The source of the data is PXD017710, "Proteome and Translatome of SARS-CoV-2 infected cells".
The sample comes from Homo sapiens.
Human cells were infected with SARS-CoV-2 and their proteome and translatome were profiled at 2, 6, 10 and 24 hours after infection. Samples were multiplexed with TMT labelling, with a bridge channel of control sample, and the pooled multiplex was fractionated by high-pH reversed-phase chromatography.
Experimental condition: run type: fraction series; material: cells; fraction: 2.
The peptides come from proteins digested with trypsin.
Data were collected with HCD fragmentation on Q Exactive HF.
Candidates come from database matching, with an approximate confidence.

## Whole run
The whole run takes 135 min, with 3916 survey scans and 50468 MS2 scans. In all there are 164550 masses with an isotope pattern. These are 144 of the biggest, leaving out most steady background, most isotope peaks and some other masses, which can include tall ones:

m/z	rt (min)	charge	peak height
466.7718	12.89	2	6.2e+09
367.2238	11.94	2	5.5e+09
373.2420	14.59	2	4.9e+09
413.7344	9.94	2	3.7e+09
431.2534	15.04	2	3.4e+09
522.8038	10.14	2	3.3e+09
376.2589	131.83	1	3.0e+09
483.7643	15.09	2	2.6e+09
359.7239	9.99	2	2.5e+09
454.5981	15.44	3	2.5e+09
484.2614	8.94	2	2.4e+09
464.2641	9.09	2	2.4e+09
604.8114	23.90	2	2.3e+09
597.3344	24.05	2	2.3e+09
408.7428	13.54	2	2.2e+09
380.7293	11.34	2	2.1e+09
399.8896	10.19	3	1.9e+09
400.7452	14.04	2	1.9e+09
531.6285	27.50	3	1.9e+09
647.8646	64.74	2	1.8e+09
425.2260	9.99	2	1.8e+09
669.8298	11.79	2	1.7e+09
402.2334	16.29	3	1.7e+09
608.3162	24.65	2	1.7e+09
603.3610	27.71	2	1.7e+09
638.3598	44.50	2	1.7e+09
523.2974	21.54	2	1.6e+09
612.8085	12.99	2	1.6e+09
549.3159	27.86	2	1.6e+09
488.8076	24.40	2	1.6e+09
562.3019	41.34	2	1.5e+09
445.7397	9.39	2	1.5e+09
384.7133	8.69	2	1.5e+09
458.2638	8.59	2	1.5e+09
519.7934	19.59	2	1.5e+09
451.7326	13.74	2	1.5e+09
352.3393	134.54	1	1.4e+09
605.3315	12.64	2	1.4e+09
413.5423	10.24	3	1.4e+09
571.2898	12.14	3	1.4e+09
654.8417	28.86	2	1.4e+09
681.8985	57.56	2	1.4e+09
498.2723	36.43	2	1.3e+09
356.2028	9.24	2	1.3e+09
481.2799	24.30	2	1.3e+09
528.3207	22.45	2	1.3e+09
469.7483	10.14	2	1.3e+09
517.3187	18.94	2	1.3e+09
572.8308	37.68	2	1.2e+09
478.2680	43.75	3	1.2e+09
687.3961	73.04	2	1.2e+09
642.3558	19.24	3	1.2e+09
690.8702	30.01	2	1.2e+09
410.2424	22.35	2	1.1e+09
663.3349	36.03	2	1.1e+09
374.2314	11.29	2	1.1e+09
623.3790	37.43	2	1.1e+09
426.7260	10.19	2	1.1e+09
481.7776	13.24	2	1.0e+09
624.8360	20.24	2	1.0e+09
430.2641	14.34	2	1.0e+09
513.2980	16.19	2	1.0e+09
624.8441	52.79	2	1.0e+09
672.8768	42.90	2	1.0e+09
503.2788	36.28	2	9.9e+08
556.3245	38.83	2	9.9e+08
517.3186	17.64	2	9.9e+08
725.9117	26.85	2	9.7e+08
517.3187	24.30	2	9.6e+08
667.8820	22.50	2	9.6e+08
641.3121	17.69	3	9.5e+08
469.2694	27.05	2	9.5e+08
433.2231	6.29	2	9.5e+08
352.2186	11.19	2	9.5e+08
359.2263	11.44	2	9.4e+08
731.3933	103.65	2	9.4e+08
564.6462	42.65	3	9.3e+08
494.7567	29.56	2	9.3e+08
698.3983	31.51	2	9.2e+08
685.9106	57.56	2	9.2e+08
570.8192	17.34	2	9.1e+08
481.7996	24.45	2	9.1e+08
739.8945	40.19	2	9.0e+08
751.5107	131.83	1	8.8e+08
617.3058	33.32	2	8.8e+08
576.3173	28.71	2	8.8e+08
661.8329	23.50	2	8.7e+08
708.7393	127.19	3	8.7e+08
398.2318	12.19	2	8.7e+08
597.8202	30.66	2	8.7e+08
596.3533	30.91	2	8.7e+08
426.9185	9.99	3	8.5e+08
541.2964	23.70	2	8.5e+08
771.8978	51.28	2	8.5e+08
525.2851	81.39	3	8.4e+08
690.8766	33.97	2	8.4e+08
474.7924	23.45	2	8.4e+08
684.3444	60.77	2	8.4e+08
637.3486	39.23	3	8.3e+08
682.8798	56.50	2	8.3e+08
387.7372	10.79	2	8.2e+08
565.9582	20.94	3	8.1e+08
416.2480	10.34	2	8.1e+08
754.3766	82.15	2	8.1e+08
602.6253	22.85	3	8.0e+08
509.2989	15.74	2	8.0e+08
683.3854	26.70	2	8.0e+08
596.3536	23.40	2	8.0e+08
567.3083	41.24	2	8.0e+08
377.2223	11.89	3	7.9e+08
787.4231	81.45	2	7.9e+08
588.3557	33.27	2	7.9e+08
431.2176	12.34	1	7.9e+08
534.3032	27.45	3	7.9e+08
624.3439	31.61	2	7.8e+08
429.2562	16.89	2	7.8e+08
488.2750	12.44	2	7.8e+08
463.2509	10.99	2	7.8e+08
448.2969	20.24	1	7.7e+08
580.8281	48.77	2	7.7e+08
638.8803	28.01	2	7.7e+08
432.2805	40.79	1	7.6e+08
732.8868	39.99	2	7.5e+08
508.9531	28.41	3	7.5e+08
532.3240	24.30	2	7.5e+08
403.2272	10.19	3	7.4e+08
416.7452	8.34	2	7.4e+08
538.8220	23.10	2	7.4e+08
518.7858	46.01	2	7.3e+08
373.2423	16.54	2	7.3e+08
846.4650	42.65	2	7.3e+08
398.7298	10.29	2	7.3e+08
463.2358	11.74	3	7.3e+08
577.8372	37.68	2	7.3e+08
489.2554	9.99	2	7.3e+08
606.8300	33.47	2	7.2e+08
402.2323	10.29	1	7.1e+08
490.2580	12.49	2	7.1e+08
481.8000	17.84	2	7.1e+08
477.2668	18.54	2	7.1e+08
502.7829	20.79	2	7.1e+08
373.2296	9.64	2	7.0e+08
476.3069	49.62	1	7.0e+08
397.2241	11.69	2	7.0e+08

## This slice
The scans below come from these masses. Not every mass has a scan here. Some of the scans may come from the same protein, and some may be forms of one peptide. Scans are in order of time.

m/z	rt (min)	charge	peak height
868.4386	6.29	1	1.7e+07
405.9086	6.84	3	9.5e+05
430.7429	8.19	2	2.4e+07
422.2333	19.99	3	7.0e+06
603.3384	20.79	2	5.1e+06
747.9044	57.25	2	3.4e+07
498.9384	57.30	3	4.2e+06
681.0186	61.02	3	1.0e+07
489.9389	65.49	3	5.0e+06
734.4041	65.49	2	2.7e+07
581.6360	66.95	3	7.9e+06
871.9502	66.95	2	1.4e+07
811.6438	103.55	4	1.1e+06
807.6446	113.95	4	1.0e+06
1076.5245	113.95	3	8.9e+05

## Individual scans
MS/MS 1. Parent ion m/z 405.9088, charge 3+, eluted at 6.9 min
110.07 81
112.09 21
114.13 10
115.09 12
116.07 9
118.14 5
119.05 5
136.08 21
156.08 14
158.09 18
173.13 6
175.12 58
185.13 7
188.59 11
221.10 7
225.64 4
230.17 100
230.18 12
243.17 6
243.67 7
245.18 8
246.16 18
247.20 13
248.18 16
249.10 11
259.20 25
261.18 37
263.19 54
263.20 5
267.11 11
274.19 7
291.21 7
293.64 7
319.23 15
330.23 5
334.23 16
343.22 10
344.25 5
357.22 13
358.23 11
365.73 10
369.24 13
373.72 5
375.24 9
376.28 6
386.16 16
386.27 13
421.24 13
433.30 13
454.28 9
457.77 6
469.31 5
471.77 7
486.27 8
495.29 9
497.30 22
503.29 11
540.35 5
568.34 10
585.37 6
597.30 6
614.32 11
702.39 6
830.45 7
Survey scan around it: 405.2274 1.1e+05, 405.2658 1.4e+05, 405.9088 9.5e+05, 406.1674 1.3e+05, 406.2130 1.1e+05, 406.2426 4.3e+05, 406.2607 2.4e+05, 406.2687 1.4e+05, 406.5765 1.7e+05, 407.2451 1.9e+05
Proposed peptide: (+229.16)-RQAQQTVR
Conf.: almost certain, 99%
Next best: none found
From: Stalled ribosome sensor GCN1 (GCN1, Q92616)
Annotated peaks: 112.09 = imm(R-NH3); 158.09 = y1-NH3; 175.12 = y1; 230.17 = cleaved tag; 274.19 = y2; 357.22 = b4 2+; 375.24 = y3; 386.27 = b1; 421.24 = b5 2+; 471.77 = b6 2+; 486.27 = y4-NH3; 497.30 = b2-NH3; 503.29 = y4; 568.34 = b3-NH3; 585.37 = b3; 614.32 = y5-NH3; 702.39 = y6; 830.45 = y7

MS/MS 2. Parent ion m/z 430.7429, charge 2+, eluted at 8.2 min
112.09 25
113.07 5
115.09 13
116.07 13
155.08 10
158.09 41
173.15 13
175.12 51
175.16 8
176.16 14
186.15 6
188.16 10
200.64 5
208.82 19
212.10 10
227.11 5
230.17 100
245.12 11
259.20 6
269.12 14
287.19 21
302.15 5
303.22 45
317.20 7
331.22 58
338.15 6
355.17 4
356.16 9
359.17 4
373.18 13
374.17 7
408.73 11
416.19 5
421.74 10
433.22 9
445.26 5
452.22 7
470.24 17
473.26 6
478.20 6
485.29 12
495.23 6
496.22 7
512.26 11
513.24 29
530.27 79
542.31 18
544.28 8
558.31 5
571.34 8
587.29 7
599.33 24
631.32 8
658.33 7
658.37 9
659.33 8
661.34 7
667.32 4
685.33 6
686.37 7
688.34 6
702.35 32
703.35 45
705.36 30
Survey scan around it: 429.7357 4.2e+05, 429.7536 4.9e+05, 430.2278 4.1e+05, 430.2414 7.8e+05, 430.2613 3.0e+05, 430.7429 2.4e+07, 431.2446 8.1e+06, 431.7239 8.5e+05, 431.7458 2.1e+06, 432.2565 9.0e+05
Proposed peptide: (+229.16)-TPGGGSR
Conf.: almost certain, 99%
Next best: none found
From: Exocyst complex component 5 (EXOC5, O00471)
Annotated peaks: 112.09 = imm(R-NH3); 155.08 = PG internal; 158.09 = y1-NH3; 175.12 = y1; 212.10 = PGG internal; 230.17 = cleaved tag; 245.12 = y2-NH3; 269.12 = PGGG internal; 302.15 = y3-NH3; 303.22 = a1; 331.22 = b1; 356.16 = PGGGS internal; 359.17 = y4-NH3; 416.19 = y5-NH3; 421.74 = prec-H2O 2+; 433.22 = y5; 485.29 = b3; 512.26 = y6-H2O; 513.24 = y6-NH3; 530.27 = y6; 542.31 = b4; 571.34 = a5; 599.33 = b5; 658.37 = a6; 686.37 = b6

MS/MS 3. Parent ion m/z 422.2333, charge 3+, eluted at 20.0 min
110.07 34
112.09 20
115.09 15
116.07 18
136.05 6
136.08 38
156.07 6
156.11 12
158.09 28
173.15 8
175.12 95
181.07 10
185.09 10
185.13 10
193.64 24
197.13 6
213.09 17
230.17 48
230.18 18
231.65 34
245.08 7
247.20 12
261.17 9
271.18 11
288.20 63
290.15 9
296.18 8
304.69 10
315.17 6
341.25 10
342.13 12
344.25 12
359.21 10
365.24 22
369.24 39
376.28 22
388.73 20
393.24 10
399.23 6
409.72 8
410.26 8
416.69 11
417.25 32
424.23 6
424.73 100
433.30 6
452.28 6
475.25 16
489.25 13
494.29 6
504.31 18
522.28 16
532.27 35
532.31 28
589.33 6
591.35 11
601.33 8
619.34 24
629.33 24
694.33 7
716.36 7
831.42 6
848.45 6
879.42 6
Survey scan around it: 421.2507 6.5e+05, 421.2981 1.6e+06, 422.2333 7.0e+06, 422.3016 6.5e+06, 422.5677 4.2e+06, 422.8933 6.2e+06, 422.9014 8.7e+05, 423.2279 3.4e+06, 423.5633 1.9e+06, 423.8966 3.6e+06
Proposed peptide: (+229.16)-RYSPDELR
Conf.: almost certain, 99%
Next best: none found
From: PHD finger protein 10 (PHF10, Q8WUB8)
Annotated peaks: 112.09 = imm(R-NH3); 136.08 = imm(Y); 158.09 = y1-NH3; 175.12 = y1; 185.09 = SP internal; 193.64 = b1 2+; 213.09 = PD internal; 230.17 = cleaved tag; 245.08 = DE internal; 271.18 = y2-NH3; 288.20 = y2; 315.17 = y5 2+; 342.13 = PDE internal; 399.23 = y3-H2O; 417.25 = y3; 424.73 = b5 2+; 489.25 = b6 2+; 532.27 = y4; 532.31 = b2-NH3; 619.34 = b3-NH3; 629.33 = y5; 716.36 = y6; 831.42 = b5-NH3; 848.45 = b5; 879.42 = y7

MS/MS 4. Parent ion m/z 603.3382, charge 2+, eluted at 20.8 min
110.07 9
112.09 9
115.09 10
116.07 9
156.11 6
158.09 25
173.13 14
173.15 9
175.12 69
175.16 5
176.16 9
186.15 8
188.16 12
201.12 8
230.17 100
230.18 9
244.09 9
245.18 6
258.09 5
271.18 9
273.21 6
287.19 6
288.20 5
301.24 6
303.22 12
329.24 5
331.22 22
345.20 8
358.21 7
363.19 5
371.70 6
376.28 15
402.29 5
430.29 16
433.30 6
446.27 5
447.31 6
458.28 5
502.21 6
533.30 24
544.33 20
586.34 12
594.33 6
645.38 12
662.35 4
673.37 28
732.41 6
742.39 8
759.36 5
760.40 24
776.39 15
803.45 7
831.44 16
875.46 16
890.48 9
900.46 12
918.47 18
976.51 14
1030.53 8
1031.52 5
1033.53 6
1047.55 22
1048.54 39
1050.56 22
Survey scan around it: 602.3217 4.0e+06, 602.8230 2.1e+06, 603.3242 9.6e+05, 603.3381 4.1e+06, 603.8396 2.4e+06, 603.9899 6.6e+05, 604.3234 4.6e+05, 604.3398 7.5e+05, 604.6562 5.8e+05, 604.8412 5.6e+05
Proposed peptide: (+229.16)-TVNESASLR
Conf.: almost certain, 99%
Next best: none found
From: Insulin receptor (INSR, P06213)
Annotated peaks: 112.09 = imm(R-NH3); 158.09 = y1-NH3; 173.13 = SL-CO internal; 175.12 = y1; 201.12 = SL internal; 230.17 = cleaved tag; 244.09 = NE internal; 271.18 = y2-NH3; 288.20 = y2; 303.22 = a1; 331.22 = b1; 358.21 = y3-NH3; 402.29 = a2; 430.29 = b2; 446.27 = y4; 533.30 = y5; 544.33 = b3; 594.33 = prec-H2O 2+; 645.38 = a4; 662.35 = y6; 673.37 = b4; 732.41 = a5; 742.39 = b5-H2O; 759.36 = y7-NH3; 760.40 = b5; 776.39 = y7; 803.45 = a6; 831.44 = b6; 875.46 = y8; 890.48 = a7; 900.46 = b7-H2O; 918.47 = b7

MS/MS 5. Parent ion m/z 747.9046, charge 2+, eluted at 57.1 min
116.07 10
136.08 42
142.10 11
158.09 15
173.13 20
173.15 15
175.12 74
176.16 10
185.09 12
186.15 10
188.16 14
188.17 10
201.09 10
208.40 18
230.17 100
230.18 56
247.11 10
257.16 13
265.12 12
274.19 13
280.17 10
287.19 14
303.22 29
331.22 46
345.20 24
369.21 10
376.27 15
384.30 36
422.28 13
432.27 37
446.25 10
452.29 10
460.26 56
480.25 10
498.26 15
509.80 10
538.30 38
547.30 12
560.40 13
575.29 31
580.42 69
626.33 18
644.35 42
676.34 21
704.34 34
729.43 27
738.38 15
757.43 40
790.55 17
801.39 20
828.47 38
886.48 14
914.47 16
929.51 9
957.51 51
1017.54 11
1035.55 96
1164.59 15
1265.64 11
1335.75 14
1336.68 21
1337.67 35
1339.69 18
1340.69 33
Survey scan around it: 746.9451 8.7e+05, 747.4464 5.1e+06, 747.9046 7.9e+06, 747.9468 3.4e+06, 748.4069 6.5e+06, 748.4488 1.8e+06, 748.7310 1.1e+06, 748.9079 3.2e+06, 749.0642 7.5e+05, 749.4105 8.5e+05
Proposed peptide: (+229.16)-TEPSIAEYTVR
Conf.: almost certain, 99%
Next best: none found
From: DnaJ homolog subfamily C member 3 (DNAJC3, Q13217)
Annotated peaks: 136.08 = imm(Y); 158.09 = y1-NH3; 175.12 = y1; 185.09 = PS internal; 201.09 = AE internal; 230.17 = cleaved tag; 247.11 = YT-H2O internal; 257.16 = y2-NH3; 265.12 = YT internal; 274.19 = y2; 303.22 = a1; 331.22 = b1; 369.21 = PSIA internal; 432.27 = a2; 460.26 = b2; 498.26 = PSIAE internal; 538.30 = y4; 626.33 = b4-H2O; 644.35 = b4; 729.43 = a5; 738.38 = y6; 757.43 = b5; 828.47 = b6; 929.51 = a7; 957.51 = b7; 1017.54 = y9-H2O; 1035.55 = y9; 1164.59 = y10

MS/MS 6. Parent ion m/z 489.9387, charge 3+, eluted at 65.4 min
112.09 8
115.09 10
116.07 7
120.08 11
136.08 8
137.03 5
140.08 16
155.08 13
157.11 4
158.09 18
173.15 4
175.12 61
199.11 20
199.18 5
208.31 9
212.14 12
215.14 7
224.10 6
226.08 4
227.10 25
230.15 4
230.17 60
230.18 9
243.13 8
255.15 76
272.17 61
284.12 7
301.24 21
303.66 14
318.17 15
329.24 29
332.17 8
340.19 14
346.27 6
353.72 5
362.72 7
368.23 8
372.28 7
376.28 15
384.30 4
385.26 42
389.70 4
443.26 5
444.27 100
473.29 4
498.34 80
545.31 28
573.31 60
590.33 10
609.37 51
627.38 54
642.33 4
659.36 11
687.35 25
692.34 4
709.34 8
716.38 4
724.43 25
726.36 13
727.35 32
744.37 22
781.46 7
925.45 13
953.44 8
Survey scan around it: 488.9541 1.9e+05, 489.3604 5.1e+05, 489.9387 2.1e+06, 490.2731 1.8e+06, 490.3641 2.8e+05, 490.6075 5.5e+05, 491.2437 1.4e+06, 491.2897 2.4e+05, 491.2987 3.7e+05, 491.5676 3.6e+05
Proposed peptide: (+229.16)-VDENGPELLPR
Conf.: almost certain, 99%
Next best: none found
From: Stalled ribosome sensor GCN1 (GCN1, Q92616)
Annotated peaks: 112.09 = imm(R-NH3); 155.08 = GP internal; 157.11 = y1-H2O; 158.09 = y1-NH3; 175.12 = y1; 199.11 = PE-CO internal; 215.14 = EL-CO internal; 227.10 = PE internal; 230.17 = cleaved tag; 243.13 = EL internal; 255.15 = y2-NH3; 272.17 = y2; 284.12 = GPE internal; 301.24 = a1; 329.24 = b1; 340.19 = PEL internal; 353.72 = y6-H2O 2+; 362.72 = y6 2+; 368.23 = y3-NH3; 385.26 = y3; 444.27 = b2; 498.34 = y4; 545.31 = a3; 573.31 = b3; 609.37 = y5-H2O; 627.38 = y5; 659.36 = a4; 687.35 = b4; 716.38 = a5; 724.43 = y6; 726.36 = b5-H2O; 727.35 = b5-NH3; 744.37 = b5; 781.46 = y7; 953.44 = b7-NH3

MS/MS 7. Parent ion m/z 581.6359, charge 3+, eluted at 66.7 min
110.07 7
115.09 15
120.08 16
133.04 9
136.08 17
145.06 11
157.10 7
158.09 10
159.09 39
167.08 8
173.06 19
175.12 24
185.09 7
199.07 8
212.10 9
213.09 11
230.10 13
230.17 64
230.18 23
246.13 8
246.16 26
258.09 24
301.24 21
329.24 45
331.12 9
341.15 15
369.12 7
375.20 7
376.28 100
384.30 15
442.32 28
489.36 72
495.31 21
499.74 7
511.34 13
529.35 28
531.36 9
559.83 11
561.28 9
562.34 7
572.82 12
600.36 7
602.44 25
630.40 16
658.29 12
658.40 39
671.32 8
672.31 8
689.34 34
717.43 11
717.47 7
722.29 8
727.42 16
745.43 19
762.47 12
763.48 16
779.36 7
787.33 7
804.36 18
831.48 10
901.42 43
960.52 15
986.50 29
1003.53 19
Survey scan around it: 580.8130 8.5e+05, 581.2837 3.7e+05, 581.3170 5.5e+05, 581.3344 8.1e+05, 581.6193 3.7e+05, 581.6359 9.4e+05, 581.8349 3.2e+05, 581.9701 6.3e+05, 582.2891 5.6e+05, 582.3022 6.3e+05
Proposed peptide: (+229.16)-VISESPPDQWEAR
Conf.: almost certain, 99%
Next best: none found
From: Stalled ribosome sensor GCN1 (GCN1, Q92616)
Annotated peaks: 158.09 = y1-NH3; 159.09 = imm(W); 175.12 = y1; 230.17 = cleaved tag; 246.16 = y2; 301.24 = a1; 329.24 = b1; 341.15 = PDQ internal; 375.20 = y3; 442.32 = b2; 499.74 = y8 2+; 511.34 = b3-H2O; 529.35 = b3; 561.28 = y4; 630.40 = a4; 658.40 = b4; 671.32 = y5-H2O; 672.31 = y5-NH3; 689.34 = y5; 717.43 = a5; 727.42 = b5-H2O; 745.43 = b5; 787.33 = y6-NH3; 804.36 = y6; 901.42 = y7

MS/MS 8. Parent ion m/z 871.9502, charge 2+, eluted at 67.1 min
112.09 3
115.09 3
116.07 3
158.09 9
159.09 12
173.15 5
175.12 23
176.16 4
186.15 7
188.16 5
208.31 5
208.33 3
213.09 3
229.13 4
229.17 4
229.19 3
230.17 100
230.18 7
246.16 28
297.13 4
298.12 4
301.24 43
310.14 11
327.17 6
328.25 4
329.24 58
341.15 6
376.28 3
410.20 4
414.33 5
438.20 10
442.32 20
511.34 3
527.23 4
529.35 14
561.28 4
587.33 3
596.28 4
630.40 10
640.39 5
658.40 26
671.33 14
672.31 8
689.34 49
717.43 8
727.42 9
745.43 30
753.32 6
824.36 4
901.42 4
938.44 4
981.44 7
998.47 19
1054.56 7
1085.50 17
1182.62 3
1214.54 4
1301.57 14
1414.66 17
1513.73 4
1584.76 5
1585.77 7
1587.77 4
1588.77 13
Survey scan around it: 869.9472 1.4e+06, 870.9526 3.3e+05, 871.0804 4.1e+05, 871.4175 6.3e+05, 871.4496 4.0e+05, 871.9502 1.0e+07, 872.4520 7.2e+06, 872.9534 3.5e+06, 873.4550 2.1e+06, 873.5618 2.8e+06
Same neutral mass as scan 7, at another charge and at about the same time. The peaks in common include that scan's b3, b4, b5, y1, y2, y4, y5 and y7.
Proposed peptide: (+229.16)-VISESPPDQWEAR
Conf.: almost certain, 99%
Next best: none found
From: Stalled ribosome sensor GCN1 (GCN1, Q92616)
Annotated peaks: 112.09 = imm(R-NH3); 158.09 = y1-NH3; 159.09 = imm(W); 175.12 = y1; 213.09 = PD internal; 229.13 = y2-NH3; 230.17 = cleaved tag; 246.16 = y2; 301.24 = a1; 310.14 = PPD internal; 329.24 = b1; 341.15 = PDQ internal; 414.33 = a2; 438.20 = PPDQ internal; 442.32 = b2; 511.34 = b3-H2O; 527.23 = PDQW internal; 529.35 = b3; 561.28 = y4; 630.40 = a4; 640.39 = b4-H2O; 658.40 = b4; 671.33 = y5-H2O; 672.31 = y5-NH3; 689.34 = y5; 717.43 = a5; 727.42 = b5-H2O; 745.43 = b5; 753.32 = PPDQWE internal; 901.42 = y7; 981.44 = y8-NH3; 998.47 = y8; 1054.56 = b8; 1085.50 = y9; 1182.62 = b9; 1214.54 = y10; 1301.57 = y11; 1414.66 = y12

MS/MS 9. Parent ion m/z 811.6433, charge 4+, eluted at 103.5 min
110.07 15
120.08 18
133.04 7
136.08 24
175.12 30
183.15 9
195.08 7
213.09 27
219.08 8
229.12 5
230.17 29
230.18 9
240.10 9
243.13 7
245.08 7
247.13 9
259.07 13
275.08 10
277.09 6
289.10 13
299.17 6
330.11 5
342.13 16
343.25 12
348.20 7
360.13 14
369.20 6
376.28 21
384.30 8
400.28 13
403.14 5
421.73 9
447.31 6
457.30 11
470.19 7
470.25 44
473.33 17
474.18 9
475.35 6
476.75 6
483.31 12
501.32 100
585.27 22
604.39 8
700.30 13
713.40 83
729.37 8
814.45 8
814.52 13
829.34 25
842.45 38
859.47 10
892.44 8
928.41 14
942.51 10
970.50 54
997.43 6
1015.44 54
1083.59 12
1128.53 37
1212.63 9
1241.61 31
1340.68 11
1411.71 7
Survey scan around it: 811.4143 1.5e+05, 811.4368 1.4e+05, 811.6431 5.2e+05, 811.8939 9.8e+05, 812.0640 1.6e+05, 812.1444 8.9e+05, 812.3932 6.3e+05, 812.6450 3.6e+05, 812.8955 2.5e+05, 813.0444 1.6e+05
Proposed peptide: (+229.16)-LGTPDEQLEM(+15.99)ANC(+57.02)QAVILSVEDDTGHR
Conf.: almost certain, 99%
Next best: none found
From: Stalled ribosome sensor GCN1 (GCN1, Q92616)
Annotated peaks: 110.07 = imm(H); 133.04 = imm(C(cam)); 175.12 = y1; 213.09 = PD internal; 219.08 = M(+15.99)A internal; 229.12 = VE internal; 230.17 = cleaved tag; 243.13 = LE internal; 245.08 = DE internal; 259.07 = EM(+15.99)-H2O internal; 275.08 = NC(+57.02) internal; 277.09 = EM(+15.99) internal; 289.10 = C(+57.02)Q internal; 299.17 = QAV internal; 342.13 = PDE internal; 343.25 = b1; 360.13 = C(+57.02)QA internal; 369.20 = y3; 400.28 = b2; 403.14 = NC(+57.02)Q internal; 470.19 = PDEQ internal; 470.25 = y4; 473.33 = a3; 474.18 = ANC(+57.02)Q internal; 483.31 = b3-H2O; 501.32 = b3; 585.27 = y5; 700.30 = y6; 713.40 = b5; 814.45 = a6; 829.34 = y7; 842.45 = b6; 928.41 = y8; 942.51 = a7; 970.50 = b7; 997.43 = y9-H2O; 1015.44 = y9; 1083.59 = b8; 1128.53 = y10; 1212.63 = b9; 1241.61 = y11; 1340.68 = y12; 1411.71 = y13

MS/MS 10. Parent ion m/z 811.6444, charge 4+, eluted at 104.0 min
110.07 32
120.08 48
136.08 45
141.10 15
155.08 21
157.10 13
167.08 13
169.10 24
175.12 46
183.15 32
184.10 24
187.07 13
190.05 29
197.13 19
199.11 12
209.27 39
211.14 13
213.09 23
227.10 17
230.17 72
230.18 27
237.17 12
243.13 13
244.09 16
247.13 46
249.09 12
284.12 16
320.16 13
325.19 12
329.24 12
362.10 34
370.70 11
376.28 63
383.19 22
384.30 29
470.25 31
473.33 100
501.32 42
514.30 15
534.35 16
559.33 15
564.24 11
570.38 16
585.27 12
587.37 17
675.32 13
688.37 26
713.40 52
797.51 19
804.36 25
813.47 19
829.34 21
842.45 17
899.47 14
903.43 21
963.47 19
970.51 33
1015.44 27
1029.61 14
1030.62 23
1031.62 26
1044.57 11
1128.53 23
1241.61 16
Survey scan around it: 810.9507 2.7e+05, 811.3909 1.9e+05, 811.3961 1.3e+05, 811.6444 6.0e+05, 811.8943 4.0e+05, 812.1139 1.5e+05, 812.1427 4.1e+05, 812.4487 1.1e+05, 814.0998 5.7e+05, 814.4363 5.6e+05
The same precursor as scan 9 and at about the same time. Shared peaks include scan 9's b7, y1, y4, y5, y7, y9, y10 and y11.
Proposed peptide: (+229.16)-LGTPDEQLEM(+15.99)ANC(+57.02)QAVILSVEDDTGHR
Conf.: highly likely, 90%
Next best: none found
From: Stalled ribosome sensor GCN1 (GCN1, Q92616)
Annotated peaks: 110.07 = imm(H); 175.12 = y1; 230.17 = cleaved tag; 470.25 = y4; 473.33 = a3; 501.32 = b3; 585.27 = y5; 713.40 = b5; 829.34 = y7; 842.45 = b6; 970.51 = b7; 1015.44 = y9; 1128.53 = y10; 1241.61 = y11

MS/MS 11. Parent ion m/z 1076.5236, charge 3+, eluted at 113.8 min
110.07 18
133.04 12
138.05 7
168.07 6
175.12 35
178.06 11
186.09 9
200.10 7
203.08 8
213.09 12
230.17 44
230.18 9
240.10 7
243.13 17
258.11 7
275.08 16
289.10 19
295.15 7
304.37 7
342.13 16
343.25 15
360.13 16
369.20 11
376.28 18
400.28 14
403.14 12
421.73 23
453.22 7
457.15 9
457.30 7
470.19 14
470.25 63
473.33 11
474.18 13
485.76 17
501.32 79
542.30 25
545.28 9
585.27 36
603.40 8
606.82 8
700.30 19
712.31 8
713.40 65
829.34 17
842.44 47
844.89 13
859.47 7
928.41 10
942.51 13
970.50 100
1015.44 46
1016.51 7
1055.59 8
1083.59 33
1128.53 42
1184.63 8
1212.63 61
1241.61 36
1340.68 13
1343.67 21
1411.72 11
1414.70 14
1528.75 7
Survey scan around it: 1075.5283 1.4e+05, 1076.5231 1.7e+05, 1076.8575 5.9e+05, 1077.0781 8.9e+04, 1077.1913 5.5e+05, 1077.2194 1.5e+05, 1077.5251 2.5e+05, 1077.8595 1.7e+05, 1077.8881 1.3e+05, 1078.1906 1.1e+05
Relative to scan 9, the neutral mass is about 16.00 Da lighter. Recurring here: that scan's y6, y7, y8, y9, y10, y11, y12 and y13.
Proposed peptide: (+229.16)-LGTPDEQLEMANC(+57.02)QAVILSVEDDTGHR
Conf.: almost certain, 99%
Next best: none found
From: Stalled ribosome sensor GCN1 (GCN1, Q92616)
Annotated peaks: 110.07 = imm(H); 133.04 = imm(C(cam)); 175.12 = y1; 186.09 = AN internal; 200.10 = QA internal; 203.08 = MA internal; 213.09 = PD internal; 230.17 = cleaved tag; 240.10 = EQ-H2O internal; 243.13 = LE internal; 258.11 = EQ internal; 275.08 = NC(+57.02) internal; 289.10 = C(+57.02)Q internal; 295.15 = y2-NH3; 342.13 = PDE internal; 343.25 = b1; 360.13 = C(+57.02)QA internal; 369.20 = y3; 400.28 = b2; 403.14 = NC(+57.02)Q internal; 453.22 = y4-NH3; 470.19 = PDEQ internal; 470.25 = y4; 473.33 = a3; 474.18 = ANC(+57.02)Q internal; 501.32 = b3; 585.27 = y5; 700.30 = y6; 712.31 = PDEQLE internal; 713.40 = b5; 829.34 = y7; 842.44 = b6; 928.41 = y8; 942.51 = a7; 970.50 = b7; 1015.44 = y9; 1055.59 = a8; 1083.59 = b8; 1128.53 = y10; 1184.63 = a9; 1212.63 = b9; 1241.61 = y11; 1340.68 = y12; 1343.67 = b10; 1411.72 = y13; 1414.70 = b11; 1528.75 = b12

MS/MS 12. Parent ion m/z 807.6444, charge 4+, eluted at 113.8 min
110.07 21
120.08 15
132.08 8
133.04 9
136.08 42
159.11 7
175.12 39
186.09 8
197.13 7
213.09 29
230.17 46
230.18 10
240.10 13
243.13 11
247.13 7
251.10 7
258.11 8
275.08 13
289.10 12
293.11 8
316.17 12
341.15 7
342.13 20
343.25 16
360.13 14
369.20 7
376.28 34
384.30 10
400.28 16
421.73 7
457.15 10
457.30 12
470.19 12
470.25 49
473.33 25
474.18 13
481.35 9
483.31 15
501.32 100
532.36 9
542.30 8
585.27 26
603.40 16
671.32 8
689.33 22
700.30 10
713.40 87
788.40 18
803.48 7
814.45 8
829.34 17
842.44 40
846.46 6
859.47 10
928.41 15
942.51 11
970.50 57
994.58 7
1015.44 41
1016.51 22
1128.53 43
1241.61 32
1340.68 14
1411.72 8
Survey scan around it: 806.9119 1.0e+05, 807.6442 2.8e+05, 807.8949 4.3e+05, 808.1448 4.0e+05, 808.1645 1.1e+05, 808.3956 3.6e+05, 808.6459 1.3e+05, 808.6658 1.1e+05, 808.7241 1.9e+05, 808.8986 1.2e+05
Same neutral mass as scan 11, in a different charge state and at about the same time. The peaks in common include scan 11's y6, y7, y8, y9, y10, y11, y12 and y13.
Proposed peptide: (+229.16)-LGTPDEQLEMANC(+57.02)QAVILSVEDDTGHR
Conf.: almost certain, 99%
Next best: none found
From: Stalled ribosome sensor GCN1 (GCN1, Q92616)
Annotated peaks: 110.07 = imm(H); 133.04 = imm(C(cam)); 175.12 = y1; 186.09 = AN internal; 213.09 = PD internal; 230.17 = cleaved tag; 240.10 = EQ-H2O internal; 243.13 = LE internal; 258.11 = EQ internal; 275.08 = NC(+57.02) internal; 289.10 = C(+57.02)Q internal; 342.13 = PDE internal; 343.25 = b1; 360.13 = C(+57.02)QA internal; 369.20 = y3; 400.28 = b2; 470.19 = PDEQ internal; 470.25 = y4; 473.33 = a3; 474.18 = ANC(+57.02)Q internal; 483.31 = b3-H2O; 501.32 = b3; 585.27 = y5; 700.30 = y6; 713.40 = b5; 814.45 = a6; 829.34 = y7; 842.44 = b6; 928.41 = y8; 942.51 = a7; 970.50 = b7; 1015.44 = y9; 1128.53 = y10; 1241.61 = y11; 1340.68 = y12; 1411.72 = y13

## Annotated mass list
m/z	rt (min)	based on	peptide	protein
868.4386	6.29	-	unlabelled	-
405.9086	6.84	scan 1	(+229.16)-RQAQQTVR	GCN1
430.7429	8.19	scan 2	(+229.16)-TPGGGSR	EXOC5
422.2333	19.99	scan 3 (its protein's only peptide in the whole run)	(+229.16)-RYSPDELR	PHF10 (rests on one peptide)
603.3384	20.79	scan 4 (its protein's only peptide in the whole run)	(+229.16)-TVNESASLR	INSR (rests on one peptide)
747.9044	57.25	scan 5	(+229.16)-TEPSIAEYTVR	DNAJC3
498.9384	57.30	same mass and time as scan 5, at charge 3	(+229.16)-TEPSIAEYTVR	DNAJC3
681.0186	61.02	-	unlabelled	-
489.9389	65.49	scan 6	(+229.16)-VDENGPELLPR	GCN1
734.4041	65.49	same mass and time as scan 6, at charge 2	(+229.16)-VDENGPELLPR	GCN1
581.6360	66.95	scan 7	(+229.16)-VISESPPDQWEAR	GCN1
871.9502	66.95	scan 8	(+229.16)-VISESPPDQWEAR	GCN1
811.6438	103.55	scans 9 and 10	(+229.16)-LGTPDEQLEM(+15.99)ANC(+57.02)QAVILSVEDDTGHR	GCN1
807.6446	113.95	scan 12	(+229.16)-LGTPDEQLEMANC(+57.02)QAVILSVEDDTGHR	GCN1
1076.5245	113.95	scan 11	(+229.16)-LGTPDEQLEMANC(+57.02)QAVILSVEDDTGHR	GCN1

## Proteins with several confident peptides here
- Scans 1, 6, 7, 8, 9, 10, 11 and 12: 4 peptides of Stalled ribosome sensor GCN1 (GCN1, Q92616). These scans cover residues 582-589, 1027-1037, 1222-1234 and 2124-2150 of its 2671 residues.